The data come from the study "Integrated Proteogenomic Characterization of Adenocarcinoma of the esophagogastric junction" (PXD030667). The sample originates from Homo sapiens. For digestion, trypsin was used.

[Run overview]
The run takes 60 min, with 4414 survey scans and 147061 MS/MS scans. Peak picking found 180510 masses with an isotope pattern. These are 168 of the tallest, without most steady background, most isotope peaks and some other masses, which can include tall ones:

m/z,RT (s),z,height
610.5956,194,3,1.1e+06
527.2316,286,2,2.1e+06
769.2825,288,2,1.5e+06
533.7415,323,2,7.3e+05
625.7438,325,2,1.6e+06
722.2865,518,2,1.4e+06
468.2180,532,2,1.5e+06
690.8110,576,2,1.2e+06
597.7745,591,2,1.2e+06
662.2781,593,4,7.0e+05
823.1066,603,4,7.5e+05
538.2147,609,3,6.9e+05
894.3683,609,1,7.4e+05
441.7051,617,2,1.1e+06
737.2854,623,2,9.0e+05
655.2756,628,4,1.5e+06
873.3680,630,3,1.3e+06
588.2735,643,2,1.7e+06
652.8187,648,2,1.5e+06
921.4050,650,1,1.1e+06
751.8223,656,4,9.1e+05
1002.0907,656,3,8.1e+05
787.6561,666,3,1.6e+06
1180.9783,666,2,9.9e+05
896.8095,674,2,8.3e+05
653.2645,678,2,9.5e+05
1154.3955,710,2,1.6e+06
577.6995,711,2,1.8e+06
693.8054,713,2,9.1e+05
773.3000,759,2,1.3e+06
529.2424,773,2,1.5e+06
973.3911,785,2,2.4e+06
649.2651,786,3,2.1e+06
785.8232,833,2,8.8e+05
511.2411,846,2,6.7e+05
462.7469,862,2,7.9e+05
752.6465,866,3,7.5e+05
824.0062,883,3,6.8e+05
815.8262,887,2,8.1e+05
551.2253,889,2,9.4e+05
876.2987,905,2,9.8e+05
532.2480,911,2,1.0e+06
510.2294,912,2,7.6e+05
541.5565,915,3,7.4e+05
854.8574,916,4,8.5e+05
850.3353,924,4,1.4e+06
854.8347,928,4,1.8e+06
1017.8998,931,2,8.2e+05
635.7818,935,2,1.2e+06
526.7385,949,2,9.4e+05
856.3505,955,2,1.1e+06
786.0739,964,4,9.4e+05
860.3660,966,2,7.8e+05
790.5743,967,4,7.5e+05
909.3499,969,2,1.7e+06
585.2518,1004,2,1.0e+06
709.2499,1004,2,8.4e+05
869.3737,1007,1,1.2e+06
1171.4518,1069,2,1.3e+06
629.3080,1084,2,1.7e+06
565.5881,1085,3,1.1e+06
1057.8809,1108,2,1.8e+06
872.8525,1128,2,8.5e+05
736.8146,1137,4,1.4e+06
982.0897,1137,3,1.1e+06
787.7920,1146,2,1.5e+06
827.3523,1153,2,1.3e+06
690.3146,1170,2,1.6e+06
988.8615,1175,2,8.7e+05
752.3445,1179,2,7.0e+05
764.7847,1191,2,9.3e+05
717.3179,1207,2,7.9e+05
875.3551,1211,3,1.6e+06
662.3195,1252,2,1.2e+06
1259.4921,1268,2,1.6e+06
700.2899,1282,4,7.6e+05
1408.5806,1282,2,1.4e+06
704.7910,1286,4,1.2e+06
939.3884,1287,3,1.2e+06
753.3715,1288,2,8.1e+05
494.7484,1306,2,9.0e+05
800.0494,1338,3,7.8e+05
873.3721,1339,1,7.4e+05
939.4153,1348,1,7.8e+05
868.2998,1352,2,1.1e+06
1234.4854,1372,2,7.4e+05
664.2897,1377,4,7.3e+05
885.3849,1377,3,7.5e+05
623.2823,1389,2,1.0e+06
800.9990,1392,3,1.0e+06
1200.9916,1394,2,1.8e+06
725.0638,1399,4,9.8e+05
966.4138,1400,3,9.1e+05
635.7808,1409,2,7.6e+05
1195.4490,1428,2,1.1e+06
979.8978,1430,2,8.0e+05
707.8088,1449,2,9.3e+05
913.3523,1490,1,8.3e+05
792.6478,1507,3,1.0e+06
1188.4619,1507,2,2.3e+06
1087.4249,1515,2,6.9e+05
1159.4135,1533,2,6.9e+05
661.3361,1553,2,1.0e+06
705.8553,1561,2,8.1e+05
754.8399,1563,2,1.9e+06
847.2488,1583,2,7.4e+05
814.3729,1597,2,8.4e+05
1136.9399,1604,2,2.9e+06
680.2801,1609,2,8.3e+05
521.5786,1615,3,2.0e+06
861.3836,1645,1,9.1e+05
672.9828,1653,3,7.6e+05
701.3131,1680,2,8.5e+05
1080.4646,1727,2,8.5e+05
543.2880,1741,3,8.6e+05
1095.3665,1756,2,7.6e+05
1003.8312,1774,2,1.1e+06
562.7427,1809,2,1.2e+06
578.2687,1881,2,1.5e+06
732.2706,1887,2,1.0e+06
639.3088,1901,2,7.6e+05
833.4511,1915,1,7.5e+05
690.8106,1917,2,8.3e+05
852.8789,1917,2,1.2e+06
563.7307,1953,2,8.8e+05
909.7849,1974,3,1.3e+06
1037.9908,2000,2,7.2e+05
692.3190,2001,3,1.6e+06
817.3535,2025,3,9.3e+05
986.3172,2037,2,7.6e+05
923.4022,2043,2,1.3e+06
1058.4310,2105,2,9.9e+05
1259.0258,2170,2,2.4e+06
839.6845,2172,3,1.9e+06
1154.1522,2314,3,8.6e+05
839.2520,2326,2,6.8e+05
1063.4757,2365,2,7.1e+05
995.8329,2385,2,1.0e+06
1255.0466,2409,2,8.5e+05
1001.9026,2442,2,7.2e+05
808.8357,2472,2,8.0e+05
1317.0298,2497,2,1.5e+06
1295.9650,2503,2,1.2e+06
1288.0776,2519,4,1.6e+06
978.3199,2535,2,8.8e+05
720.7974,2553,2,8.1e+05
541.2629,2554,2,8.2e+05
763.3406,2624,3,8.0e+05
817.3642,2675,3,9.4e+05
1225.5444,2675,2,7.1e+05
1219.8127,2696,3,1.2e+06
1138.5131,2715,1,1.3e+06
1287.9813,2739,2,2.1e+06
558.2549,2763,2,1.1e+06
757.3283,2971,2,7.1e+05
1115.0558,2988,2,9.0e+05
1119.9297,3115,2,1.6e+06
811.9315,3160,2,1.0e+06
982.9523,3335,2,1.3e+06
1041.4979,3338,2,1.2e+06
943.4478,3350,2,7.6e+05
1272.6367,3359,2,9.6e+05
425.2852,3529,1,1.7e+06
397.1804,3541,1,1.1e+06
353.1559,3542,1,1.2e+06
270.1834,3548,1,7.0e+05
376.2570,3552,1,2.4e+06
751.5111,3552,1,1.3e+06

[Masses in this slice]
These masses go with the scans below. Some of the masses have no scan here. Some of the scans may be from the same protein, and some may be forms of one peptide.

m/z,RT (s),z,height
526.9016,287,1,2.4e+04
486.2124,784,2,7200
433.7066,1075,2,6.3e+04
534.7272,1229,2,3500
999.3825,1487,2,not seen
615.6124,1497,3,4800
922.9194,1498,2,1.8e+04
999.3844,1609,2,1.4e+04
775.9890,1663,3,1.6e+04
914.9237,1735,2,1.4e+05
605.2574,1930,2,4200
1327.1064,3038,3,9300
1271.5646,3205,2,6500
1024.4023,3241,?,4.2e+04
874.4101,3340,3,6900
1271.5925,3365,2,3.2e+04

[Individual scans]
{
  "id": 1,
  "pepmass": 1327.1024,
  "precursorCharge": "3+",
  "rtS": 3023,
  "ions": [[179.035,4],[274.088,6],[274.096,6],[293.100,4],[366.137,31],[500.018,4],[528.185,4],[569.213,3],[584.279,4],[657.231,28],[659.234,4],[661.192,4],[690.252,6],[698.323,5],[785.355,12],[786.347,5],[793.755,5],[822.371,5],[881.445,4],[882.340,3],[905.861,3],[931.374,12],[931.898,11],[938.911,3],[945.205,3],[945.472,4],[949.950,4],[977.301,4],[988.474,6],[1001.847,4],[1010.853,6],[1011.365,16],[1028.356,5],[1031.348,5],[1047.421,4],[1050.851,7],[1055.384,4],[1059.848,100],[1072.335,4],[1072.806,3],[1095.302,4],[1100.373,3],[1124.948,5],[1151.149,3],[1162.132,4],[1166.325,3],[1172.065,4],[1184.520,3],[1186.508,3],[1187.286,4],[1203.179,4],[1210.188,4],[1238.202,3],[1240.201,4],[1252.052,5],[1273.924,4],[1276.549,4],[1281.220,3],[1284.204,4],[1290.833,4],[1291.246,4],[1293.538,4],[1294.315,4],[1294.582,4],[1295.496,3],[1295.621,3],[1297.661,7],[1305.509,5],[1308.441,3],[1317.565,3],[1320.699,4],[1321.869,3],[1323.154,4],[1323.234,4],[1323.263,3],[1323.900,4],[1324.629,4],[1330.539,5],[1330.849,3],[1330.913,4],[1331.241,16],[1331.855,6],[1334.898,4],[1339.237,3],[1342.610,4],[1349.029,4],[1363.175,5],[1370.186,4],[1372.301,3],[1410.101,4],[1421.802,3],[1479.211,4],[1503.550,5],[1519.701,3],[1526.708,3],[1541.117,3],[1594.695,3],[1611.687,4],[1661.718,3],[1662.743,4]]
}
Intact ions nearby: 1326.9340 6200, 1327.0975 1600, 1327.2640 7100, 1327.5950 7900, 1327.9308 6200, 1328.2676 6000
Fragment matches: no ion series assigned
Call: no peptide assigned

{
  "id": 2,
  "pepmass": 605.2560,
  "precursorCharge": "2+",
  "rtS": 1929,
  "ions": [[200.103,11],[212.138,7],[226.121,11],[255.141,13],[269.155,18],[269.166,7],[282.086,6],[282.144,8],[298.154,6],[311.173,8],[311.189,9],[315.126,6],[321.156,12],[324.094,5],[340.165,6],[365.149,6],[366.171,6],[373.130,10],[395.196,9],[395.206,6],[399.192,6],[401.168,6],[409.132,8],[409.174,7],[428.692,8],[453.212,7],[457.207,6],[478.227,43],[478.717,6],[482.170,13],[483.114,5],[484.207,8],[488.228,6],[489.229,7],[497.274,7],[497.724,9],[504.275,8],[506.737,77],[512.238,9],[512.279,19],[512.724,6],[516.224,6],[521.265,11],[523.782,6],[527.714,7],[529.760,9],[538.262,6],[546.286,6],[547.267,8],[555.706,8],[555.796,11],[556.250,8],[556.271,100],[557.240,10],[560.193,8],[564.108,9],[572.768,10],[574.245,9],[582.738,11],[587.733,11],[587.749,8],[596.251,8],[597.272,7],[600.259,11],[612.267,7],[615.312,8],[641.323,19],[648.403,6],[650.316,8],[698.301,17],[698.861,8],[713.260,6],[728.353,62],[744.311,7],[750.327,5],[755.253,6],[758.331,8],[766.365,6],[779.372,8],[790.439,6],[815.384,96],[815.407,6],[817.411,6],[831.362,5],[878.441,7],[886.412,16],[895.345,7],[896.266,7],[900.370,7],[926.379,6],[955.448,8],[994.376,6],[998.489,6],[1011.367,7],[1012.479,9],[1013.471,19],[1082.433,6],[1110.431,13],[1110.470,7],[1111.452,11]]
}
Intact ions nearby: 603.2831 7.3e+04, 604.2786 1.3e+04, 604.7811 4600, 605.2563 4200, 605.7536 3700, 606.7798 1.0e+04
Fragment matches:
226.121 b3-H3PO4
255.141 y2
324.094 b3
399.192 y8-H2O^2
478.227 y10-H3PO4^2
482.170 b5
497.724 b11-H3PO4^2
506.737 y11-H3PO4^2
512.279 y5
556.271 prec-H3PO4^2
596.251 prec-H2O^2
600.259 b7-H3PO4
641.323 y6
728.353 y7
744.311 b9-H3PO4
755.253 b8
815.384 y8
886.412 y9
955.448 y10-H3PO4
1012.479 y11-H3PO4
1110.431 y11
Call: VGS[+79.9663]ASSEGSIHV
ID confidence: confident

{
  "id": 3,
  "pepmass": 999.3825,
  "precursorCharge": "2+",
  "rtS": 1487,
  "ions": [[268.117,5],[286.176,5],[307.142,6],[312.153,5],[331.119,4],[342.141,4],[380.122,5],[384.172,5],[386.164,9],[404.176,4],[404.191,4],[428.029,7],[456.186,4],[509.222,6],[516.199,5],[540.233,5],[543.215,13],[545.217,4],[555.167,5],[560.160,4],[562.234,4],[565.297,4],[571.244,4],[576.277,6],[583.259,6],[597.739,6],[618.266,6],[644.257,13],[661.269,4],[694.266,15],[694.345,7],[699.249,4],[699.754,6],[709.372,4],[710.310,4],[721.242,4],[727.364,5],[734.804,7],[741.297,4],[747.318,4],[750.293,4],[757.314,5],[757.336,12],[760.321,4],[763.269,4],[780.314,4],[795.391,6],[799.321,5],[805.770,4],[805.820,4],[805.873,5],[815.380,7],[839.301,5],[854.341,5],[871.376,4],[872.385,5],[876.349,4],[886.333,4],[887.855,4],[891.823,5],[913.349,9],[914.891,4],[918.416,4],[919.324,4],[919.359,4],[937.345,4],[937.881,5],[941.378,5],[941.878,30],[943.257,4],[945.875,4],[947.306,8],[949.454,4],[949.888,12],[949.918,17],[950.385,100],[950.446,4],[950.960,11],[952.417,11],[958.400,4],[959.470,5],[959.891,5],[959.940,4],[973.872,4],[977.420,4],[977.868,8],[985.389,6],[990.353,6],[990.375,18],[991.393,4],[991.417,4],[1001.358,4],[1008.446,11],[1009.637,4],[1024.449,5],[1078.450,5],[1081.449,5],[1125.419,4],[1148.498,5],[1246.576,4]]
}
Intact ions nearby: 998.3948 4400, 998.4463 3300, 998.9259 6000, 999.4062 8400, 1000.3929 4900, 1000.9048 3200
Fragment matches:
342.141 y3
456.186 y4
543.215 y5
644.257 y6
661.269 y12-H3PO4^2
694.266 b7
734.804 y13-H3PO4^2
757.336 y7
763.269 b14-NH3^2
799.321 y14-H3PO4^2
839.301 y14-H2O^2
871.376 y8
891.823 y15^2
913.349 b17-NH3^2
950.385 prec-H3PO4^2
990.375 prec-H2O^2
991.417 y9-NH3
1008.446 y9
Call: AGSSEFDS[+79.9663]EHNLTSNEGH
ID confidence: confident

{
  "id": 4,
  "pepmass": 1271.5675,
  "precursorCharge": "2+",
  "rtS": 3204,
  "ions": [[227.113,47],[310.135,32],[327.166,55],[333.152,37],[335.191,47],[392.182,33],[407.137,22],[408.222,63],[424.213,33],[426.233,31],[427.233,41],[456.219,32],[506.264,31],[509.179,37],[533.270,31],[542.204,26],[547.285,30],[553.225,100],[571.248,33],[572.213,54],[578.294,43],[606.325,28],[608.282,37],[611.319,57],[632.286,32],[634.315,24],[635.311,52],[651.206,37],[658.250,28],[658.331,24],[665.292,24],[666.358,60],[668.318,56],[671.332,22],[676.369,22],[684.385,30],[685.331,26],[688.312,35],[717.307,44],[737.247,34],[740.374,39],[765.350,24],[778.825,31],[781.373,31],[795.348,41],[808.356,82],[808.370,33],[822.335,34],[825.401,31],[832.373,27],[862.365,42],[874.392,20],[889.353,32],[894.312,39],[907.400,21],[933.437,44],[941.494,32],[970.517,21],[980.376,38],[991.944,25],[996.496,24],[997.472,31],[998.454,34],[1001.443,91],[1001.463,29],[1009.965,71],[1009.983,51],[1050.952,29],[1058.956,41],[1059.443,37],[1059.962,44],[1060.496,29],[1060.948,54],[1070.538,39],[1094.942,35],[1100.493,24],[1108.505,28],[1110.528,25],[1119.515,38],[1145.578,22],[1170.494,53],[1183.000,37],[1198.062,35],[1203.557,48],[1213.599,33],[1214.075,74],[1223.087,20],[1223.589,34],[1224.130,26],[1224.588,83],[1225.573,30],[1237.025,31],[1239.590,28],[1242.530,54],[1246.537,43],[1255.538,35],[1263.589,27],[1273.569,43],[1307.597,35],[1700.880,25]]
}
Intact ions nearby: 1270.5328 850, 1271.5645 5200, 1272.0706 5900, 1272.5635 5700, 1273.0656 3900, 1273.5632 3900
Fragment matches:
310.135 b3-NH3
327.166 b3
408.222 b4-H2O
426.233 b4
506.264 b5-NH3
547.285 y5
634.315 y6
668.318 y12-H2O^2
781.373 y7
997.472 y9
1001.443 y18-H2O^2
1009.965 y19-H3PO4^2
1058.956 y19^2
1108.505 y20^2
1110.528 y10
1224.588 y11
Call: QPTVPAS[+79.9663]GEELENITDFSSSPTR
ID confidence: fairly confident

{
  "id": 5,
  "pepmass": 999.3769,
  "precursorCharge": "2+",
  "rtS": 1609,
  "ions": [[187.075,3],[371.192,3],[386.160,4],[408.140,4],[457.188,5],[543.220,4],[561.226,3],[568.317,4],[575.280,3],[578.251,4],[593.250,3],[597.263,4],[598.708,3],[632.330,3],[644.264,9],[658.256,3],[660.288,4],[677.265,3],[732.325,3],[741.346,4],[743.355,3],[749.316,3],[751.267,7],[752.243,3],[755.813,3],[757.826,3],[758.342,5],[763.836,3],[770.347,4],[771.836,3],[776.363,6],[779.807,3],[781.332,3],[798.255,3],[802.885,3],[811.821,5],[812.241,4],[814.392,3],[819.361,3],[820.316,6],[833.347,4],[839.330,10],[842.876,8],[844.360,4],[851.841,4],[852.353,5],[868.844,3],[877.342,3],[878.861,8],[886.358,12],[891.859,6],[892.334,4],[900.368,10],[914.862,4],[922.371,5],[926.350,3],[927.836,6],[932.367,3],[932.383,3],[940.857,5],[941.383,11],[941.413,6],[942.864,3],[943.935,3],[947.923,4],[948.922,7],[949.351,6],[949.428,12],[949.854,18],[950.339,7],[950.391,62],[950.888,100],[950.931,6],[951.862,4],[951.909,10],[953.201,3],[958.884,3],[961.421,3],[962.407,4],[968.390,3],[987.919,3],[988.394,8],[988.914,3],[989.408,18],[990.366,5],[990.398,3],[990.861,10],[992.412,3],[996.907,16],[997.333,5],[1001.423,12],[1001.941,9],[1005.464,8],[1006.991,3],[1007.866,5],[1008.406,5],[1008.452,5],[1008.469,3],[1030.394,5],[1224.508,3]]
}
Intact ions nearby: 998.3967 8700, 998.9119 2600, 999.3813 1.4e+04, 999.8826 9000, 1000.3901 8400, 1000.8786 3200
Same precursor as scan 3, but 2 min later. A modification may sit on another residue here, which would move the fragments between the two sites. Shared peaks include scan 3's y5, y6 and y9.
Fragment matches:
543.220 y5
561.226 b6-H3PO4
644.264 y6
844.360 b16-H3PO4^2
851.841 y15^2
886.358 y16-H3PO4^2
892.334 b9-H3PO4
914.862 y17-H3PO4^2
926.350 y16-H2O^2
950.391 prec-H3PO4^2
950.888 prec-H3PO4^2 M+1
990.366 prec-H2O^2
990.861 prec-NH3^2
1008.452 y9
1224.508 y11
Call: AGS[+79.9663]SEFDSEHNLTSNEGH
ID confidence: tentative
Also possible: AGSS[+79.9663]EFDSEHNLTSNEGH (doubtful)
Same sequence; the site is what is uncertain.

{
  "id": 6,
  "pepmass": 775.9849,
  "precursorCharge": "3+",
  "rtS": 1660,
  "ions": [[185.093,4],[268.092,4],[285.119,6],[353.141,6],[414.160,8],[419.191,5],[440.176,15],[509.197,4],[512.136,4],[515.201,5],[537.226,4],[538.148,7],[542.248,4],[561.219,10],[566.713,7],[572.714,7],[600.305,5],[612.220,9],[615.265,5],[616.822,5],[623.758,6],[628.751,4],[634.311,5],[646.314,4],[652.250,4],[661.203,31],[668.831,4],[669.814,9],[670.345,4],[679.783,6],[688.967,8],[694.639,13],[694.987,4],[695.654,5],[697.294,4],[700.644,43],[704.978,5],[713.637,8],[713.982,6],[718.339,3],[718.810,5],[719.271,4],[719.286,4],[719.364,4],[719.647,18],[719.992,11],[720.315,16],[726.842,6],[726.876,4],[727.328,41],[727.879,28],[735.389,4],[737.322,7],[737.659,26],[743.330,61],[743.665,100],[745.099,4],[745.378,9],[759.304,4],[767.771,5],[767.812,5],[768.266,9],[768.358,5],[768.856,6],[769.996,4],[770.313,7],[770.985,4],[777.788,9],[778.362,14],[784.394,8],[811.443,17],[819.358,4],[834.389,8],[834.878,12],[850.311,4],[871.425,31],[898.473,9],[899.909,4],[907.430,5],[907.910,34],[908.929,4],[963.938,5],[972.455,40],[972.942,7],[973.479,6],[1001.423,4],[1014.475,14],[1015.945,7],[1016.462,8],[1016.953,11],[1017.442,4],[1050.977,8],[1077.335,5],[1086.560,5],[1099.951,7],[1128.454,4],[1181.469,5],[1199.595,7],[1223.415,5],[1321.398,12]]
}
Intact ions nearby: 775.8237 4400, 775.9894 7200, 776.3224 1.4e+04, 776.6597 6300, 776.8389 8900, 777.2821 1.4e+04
Fragment matches:
285.119 b4-H3PO4
414.160 b5-H3PO4
512.136 b5
515.201 b10-H3PO4^2
561.219 b6-H3PO4
600.305 y11^2
628.751 b12-H3PO4^2
668.831 y12^2
670.345 y6
719.271 b13-H2O^2
743.330 prec-H3PO4^3
743.665 prec-H3PO4^3 M+1
768.358 y14-NH3^2
768.856 y14-NH3^2 M+1
769.996 prec-H2O^3
770.313 prec-NH3^3
784.394 y7
834.389 y15^2
871.425 y8
907.910 y16^2
963.938 y17-NH3^2
972.455 y17^2
1015.945 y18^2
1199.595 y11
1223.415 b11-H2O
Call: AGS[+79.9663]SEFDSEHNLTSNEGHSLK
ID confidence: leaning
Also possible: AGSS[+79.9663]EFDSEHNLTSNEGHSLK (doubtful)
Same sequence; the site is what is uncertain.

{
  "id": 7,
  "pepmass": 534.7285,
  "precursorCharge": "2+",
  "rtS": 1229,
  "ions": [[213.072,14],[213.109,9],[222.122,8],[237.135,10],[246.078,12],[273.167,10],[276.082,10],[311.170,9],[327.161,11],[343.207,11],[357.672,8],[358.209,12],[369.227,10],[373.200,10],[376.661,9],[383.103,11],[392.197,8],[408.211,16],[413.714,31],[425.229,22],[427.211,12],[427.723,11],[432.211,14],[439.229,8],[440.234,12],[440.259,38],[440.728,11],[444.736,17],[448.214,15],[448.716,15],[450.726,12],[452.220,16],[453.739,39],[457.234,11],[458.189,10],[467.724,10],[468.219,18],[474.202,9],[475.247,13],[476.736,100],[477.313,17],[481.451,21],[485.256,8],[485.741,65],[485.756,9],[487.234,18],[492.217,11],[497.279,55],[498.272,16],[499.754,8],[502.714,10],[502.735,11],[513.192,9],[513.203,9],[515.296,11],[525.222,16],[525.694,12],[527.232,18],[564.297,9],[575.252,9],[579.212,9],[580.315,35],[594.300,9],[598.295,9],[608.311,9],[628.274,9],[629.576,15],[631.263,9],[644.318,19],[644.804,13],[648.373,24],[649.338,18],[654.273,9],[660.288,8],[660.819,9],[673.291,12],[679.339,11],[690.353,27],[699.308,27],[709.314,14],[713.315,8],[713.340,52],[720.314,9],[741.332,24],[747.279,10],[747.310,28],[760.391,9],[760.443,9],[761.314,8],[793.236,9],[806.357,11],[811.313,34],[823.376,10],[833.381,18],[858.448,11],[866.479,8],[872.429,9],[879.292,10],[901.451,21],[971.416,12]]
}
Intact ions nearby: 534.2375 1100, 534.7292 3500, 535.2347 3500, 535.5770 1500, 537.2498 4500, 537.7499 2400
Fragment matches:
327.161 b4-H3PO4
343.207 y3
413.714 y8-H3PO4^2
440.259 y4
457.234 y9-H3PO4^2
474.202 b5-H3PO4
485.741 prec-H3PO4^2
497.279 y5
580.315 y6-CH4SO
628.274 b7-H3PO4
644.318 y6
699.308 b8-H3PO4
713.340 y7-H3PO4
747.310 y7-CH4SO
811.313 y7
Call: GSLS[+79.9663]M[+15.9949]GPAPR
ID confidence: confident

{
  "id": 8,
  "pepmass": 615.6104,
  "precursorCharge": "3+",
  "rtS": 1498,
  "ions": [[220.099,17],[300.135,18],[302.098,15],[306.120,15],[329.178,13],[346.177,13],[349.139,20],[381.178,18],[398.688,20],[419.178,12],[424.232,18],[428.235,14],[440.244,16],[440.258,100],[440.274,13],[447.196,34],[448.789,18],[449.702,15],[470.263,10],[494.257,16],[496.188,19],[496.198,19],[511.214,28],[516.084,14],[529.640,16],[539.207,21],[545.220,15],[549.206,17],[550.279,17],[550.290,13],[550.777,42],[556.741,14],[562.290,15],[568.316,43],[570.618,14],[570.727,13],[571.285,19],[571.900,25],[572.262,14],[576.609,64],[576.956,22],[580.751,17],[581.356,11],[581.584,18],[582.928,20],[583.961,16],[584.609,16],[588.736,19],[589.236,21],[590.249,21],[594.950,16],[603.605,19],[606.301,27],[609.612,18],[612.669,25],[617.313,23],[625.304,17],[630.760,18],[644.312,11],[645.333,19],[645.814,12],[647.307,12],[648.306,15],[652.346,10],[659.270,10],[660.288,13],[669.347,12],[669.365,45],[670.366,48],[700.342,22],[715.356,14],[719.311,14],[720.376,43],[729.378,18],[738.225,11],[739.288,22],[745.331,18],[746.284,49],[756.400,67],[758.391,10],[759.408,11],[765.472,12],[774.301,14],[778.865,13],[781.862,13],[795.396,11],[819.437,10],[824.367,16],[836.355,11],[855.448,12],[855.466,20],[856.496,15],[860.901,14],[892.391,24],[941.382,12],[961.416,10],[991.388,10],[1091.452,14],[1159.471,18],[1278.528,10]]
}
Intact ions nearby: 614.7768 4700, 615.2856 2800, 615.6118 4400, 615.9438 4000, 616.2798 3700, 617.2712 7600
Fragment matches:
428.235 y8^2
440.258 y4
545.220 b9^2
550.279 y10^2
568.316 y5
588.736 b10^2
589.236 b10^2 M+1
609.612 prec-H2O^3
648.306 b6-H3PO4
652.346 y6-NH3
669.365 y6
746.284 b6
756.400 y7
781.862 y14-H3PO4^2
855.466 y8
892.391 b8-H3PO4
Call: ALS[+79.9663]HQEPM[+15.9949]VSTQPAPR
ID confidence: fairly confident

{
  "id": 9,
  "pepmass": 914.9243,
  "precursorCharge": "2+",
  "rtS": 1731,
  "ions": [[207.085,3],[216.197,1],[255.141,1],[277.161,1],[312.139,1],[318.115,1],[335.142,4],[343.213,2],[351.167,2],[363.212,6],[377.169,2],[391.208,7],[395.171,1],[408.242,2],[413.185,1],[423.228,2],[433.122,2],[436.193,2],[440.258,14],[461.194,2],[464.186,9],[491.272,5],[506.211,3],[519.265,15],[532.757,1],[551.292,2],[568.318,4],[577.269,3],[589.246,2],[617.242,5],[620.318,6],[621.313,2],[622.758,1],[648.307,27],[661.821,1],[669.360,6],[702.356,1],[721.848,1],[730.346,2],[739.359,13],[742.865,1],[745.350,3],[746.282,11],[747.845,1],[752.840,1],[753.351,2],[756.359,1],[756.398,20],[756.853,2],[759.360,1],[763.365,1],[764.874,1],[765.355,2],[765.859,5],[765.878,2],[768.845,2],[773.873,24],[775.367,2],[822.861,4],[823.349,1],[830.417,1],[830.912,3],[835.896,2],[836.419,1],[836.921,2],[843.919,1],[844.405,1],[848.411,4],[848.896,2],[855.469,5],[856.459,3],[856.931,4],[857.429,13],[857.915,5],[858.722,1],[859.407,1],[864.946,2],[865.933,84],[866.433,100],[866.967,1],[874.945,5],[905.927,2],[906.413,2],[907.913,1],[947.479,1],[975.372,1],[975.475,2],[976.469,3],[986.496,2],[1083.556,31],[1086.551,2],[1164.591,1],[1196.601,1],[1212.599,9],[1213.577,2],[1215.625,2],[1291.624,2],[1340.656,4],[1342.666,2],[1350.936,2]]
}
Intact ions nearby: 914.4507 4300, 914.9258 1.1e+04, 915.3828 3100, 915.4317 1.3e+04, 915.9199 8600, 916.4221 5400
Relative to scan 8, this peptide measures about 15.98 Da lighter. Shared peaks include scan 8's b6, y4, y5, y6, y7 and y8.
Fragment matches:
255.141 y2-NH3
391.208 b4-H3PO4
423.228 y4-NH3
433.122 internal-S[+79.9663]HQ
440.258 y4
519.265 b5-H3PO4
551.292 y5-NH3
568.318 y5
589.246 a5
617.242 b5
622.758 b11-NH3^2
648.307 b6-H3PO4
661.821 y12-H2O^2
669.360 y6
730.346 b14-H3PO4^2
739.359 y13^2
746.282 b6
756.398 y7
773.873 y14-H3PO4^2
822.861 y14^2
830.417 y15-H3PO4^2
855.469 y8
865.933 prec-H3PO4^2
866.433 prec-H3PO4^2 M+1
906.413 prec-NH3^2
975.475 b9-H3PO4
986.496 y9
1083.556 y10
1212.599 y11
1340.656 y12
Call: ALS[+79.9663]HQEPMVSTQPAPR
ID confidence: confident

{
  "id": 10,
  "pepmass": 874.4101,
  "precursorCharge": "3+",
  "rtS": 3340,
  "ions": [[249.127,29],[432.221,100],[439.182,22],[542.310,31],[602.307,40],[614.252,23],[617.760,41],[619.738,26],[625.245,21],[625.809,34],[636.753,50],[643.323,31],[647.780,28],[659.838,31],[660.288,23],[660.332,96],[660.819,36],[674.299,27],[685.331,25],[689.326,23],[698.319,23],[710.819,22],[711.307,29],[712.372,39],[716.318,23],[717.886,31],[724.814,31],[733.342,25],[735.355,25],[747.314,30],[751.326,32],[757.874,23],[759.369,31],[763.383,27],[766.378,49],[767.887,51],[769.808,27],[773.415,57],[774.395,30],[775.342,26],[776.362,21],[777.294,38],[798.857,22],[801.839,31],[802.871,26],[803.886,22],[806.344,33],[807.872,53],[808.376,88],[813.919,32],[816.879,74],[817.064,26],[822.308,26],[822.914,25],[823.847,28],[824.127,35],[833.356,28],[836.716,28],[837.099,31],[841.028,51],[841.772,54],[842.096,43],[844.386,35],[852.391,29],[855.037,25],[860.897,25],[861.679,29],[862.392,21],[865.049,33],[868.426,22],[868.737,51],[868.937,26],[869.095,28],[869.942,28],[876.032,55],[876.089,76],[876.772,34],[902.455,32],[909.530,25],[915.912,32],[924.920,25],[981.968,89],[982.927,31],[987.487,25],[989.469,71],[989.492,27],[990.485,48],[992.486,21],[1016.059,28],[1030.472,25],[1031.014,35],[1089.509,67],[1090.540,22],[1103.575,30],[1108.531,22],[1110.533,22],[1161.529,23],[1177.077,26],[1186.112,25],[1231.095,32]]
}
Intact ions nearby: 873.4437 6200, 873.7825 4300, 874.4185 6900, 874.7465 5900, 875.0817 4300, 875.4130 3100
Fragment matches:
432.221 y4
602.307 y11^2
617.760 b12^2
660.332 y6
660.819 b14-H3PO4^2
674.299 b13^2
751.326 b15-H2O^2
767.887 b16-H3PO4^2
773.415 y7
807.872 b16-H2O^2
808.376 b16-NH3^2
816.879 b16^2
841.772 prec-H3PO4^3
868.426 prec-H2O^3
868.737 prec-NH3^3
902.455 y8
915.912 b18-H2O^2
924.920 b18^2
989.492 y9
992.486 y18^2
1030.472 b20-NH3^2
Call: DGPPSALGS[+79.9663]RESLATLSELDLGAER
ID confidence: doubtful
Also possible: DGPPS[+79.9663]ALGSRESLATLSELDLGAER (doubtful); DGPPSALGSRES[+79.9663]LATLSELDLGAER (doubtful)
Same sequence; the site is what is uncertain.

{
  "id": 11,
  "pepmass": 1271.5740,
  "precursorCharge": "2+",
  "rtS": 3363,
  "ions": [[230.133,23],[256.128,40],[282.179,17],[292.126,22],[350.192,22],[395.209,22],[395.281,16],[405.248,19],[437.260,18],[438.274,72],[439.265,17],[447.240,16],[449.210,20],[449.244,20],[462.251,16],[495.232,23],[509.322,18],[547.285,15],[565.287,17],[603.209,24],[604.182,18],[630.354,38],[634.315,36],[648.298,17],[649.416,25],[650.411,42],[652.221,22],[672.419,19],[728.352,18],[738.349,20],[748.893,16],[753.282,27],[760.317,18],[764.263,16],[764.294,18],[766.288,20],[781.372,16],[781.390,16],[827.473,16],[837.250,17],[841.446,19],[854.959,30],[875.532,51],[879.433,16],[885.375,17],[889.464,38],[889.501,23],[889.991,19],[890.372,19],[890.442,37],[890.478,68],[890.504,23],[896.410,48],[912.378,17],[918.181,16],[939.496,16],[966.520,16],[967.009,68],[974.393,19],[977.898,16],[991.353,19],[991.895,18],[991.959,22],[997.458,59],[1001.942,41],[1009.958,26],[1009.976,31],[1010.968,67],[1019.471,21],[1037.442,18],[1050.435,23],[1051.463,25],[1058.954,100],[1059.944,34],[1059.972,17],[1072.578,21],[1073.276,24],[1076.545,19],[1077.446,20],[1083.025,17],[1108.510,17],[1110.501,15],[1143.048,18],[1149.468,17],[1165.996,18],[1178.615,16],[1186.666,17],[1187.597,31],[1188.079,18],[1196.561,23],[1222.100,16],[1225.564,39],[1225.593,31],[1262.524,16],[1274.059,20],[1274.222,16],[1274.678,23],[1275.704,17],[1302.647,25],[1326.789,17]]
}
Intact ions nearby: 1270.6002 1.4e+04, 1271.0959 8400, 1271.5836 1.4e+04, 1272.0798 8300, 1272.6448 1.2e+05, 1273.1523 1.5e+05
The same precursor as scan 4, but 3 min later. The peaks in common include scan 4's y5, y6, y7, y9 and y19^2.
Fragment matches:
547.285 y5
634.315 y6
781.390 y7
896.410 y8
997.458 y9
1009.976 y19-H3PO4^2
1050.435 y19-NH3^2
1058.954 y19^2
Call: QPTVPAS[+79.9663]GEELENITDFSSSPTR
ID confidence: leaning
Also possible: QPT[+79.9663]VPASGEELENITDFSSSPTR (doubtful)
Same sequence; the site is what is uncertain.

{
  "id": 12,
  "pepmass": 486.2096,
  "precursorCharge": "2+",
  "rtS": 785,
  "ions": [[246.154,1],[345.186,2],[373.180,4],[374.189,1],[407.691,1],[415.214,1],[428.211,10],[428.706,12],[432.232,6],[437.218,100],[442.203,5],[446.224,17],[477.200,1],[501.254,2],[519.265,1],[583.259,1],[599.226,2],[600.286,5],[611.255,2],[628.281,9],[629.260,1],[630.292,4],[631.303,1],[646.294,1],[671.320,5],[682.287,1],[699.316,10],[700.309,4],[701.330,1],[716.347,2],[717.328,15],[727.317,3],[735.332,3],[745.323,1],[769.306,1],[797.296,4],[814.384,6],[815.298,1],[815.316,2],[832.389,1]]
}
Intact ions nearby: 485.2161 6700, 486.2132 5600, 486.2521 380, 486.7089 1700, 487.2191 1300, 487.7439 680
Fragment matches:
246.154 y2
345.186 a3
373.180 b3
432.232 y3
437.218 prec-H3PO4^2
442.203 b4-H3PO4
477.200 prec-H2O^2
501.254 y4-H3PO4
599.226 y4
628.281 b5-H3PO4
630.292 y5-H3PO4
699.316 b6-H3PO4
717.328 y6-H3PO4
797.296 b6
815.298 y6
Call: RSES[+79.9663]WAR
ID confidence: confident

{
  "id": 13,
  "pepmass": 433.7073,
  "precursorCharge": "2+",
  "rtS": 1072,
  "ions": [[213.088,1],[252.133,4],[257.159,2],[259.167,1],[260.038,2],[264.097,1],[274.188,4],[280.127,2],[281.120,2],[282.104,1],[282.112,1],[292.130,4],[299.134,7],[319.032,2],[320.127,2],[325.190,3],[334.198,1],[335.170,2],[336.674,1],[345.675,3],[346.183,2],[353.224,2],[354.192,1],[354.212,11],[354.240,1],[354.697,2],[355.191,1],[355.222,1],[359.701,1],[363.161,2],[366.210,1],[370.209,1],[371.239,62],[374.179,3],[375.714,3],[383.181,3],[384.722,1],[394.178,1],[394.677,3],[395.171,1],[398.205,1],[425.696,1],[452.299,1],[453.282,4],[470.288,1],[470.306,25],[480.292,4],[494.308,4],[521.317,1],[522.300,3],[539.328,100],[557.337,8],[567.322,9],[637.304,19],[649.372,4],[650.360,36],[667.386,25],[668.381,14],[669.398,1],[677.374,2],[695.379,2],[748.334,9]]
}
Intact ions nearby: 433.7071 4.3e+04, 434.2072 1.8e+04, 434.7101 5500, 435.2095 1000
Fragment matches:
213.088 b2-NH3
257.159 y2-NH3
274.188 y2
299.134 b3-H3PO4
334.198 y6-H3PO4^2
354.212 y3-NH3
371.239 y3
374.179 y6-H2O^2
383.181 y6^2
384.722 prec-H3PO4^2
398.205 b4-H3PO4
452.299 y4-H2O
453.282 y4-NH3
470.306 y4
539.328 y5-H3PO4
637.304 y5
667.386 y6-H3PO4
748.334 y6-NH3
Call: TQS[+79.9663]VPVR
ID confidence: confident

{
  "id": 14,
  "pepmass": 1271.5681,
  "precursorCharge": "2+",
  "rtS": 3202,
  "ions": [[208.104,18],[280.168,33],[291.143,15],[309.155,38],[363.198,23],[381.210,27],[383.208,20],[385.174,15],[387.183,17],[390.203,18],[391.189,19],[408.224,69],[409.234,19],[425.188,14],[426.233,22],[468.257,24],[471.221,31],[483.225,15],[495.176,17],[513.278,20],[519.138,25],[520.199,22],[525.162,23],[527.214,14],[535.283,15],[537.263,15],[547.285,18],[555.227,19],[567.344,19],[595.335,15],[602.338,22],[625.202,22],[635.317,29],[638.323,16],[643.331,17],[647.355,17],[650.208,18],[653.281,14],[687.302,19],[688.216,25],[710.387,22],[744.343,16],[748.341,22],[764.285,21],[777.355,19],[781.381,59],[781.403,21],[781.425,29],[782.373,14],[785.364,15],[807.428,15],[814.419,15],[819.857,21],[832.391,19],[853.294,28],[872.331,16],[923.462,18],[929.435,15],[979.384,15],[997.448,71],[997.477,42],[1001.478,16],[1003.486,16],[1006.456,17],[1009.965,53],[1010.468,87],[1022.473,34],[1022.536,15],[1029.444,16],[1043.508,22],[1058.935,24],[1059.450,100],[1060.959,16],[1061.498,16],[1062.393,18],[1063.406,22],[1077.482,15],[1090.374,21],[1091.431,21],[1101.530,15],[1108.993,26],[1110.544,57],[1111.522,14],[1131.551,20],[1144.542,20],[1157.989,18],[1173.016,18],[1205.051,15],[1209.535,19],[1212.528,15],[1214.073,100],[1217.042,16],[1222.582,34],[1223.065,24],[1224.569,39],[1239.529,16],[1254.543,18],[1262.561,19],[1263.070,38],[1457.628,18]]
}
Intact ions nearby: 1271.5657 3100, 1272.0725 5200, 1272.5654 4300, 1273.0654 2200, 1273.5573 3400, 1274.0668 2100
The same precursor as scan 4 and at about the same time. Shared peaks include scan 4's b4, y5, y7, y10 and y11.
Fragment matches:
309.155 b3-H2O
408.224 b4-H2O
426.233 b4
547.285 y5
781.381 y7
997.448 y9
1009.965 y19-H3PO4^2
1010.468 y19-H3PO4^2 M+1
1110.544 y10
1222.582 prec-H3PO4^2
1224.569 y11
1262.561 prec-H2O^2
1263.070 prec-NH3^2
Call: QPTVPAS[+79.9663]GEELENITDFSSSPTR
ID confidence: fairly confident

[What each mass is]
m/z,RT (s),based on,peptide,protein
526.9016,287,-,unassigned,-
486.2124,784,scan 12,RSES[+79.9663]WAR,RASAL3
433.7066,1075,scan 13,TQS[+79.9663]VPVR,RASAL3
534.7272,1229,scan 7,GSLS[+79.9663]M[+15.9949]GPAPR,RASAL3
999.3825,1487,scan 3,AGSSEFDS[+79.9663]EHNLTSNEGH,RASAL3
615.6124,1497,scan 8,ALS[+79.9663]HQEPM[+15.9949]VSTQPAPR,RASAL3
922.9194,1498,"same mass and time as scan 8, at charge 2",ALS[+79.9663]HQEPM[+15.9949]VSTQPAPR,RASAL3
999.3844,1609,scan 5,AGS[+79.9663]SEFDSEHNLTSNEGH (uncertain),"RASAL3, if the peptide is right"
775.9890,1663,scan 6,AGS[+79.9663]SEFDSEHNLTSNEGHSLK (site uncertain),RASAL3
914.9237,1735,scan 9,ALS[+79.9663]HQEPMVSTQPAPR,RASAL3
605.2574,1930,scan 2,VGS[+79.9663]ASSEGSIHV,RASAL3
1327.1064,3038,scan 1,unassigned,-
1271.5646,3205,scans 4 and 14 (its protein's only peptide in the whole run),QPTVPAS[+79.9663]GEELENITDFSSSPTR,ABI3BP (rests on one peptide)
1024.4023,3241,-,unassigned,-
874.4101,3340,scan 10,DGPPSALGS[+79.9663]RESLATLSELDLGAER (site uncertain),RASAL3
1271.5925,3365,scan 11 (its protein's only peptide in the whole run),QPTVPAS[+79.9663]GEELENITDFSSSPTR (site uncertain),ABI3BP (rests on one peptide)

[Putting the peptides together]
- Scans 2, 3, 6, 7, 8, 9, 10, 12 and 13: 8 peptides of RAS protein activator like-3 (RASAL3, Q86YV0). These scans cover residues 49-64, 162-173, 220-244, 793-799, 817-823, 840-849 and 942-962 of its 1011 residues. Scan 5 may belong here too.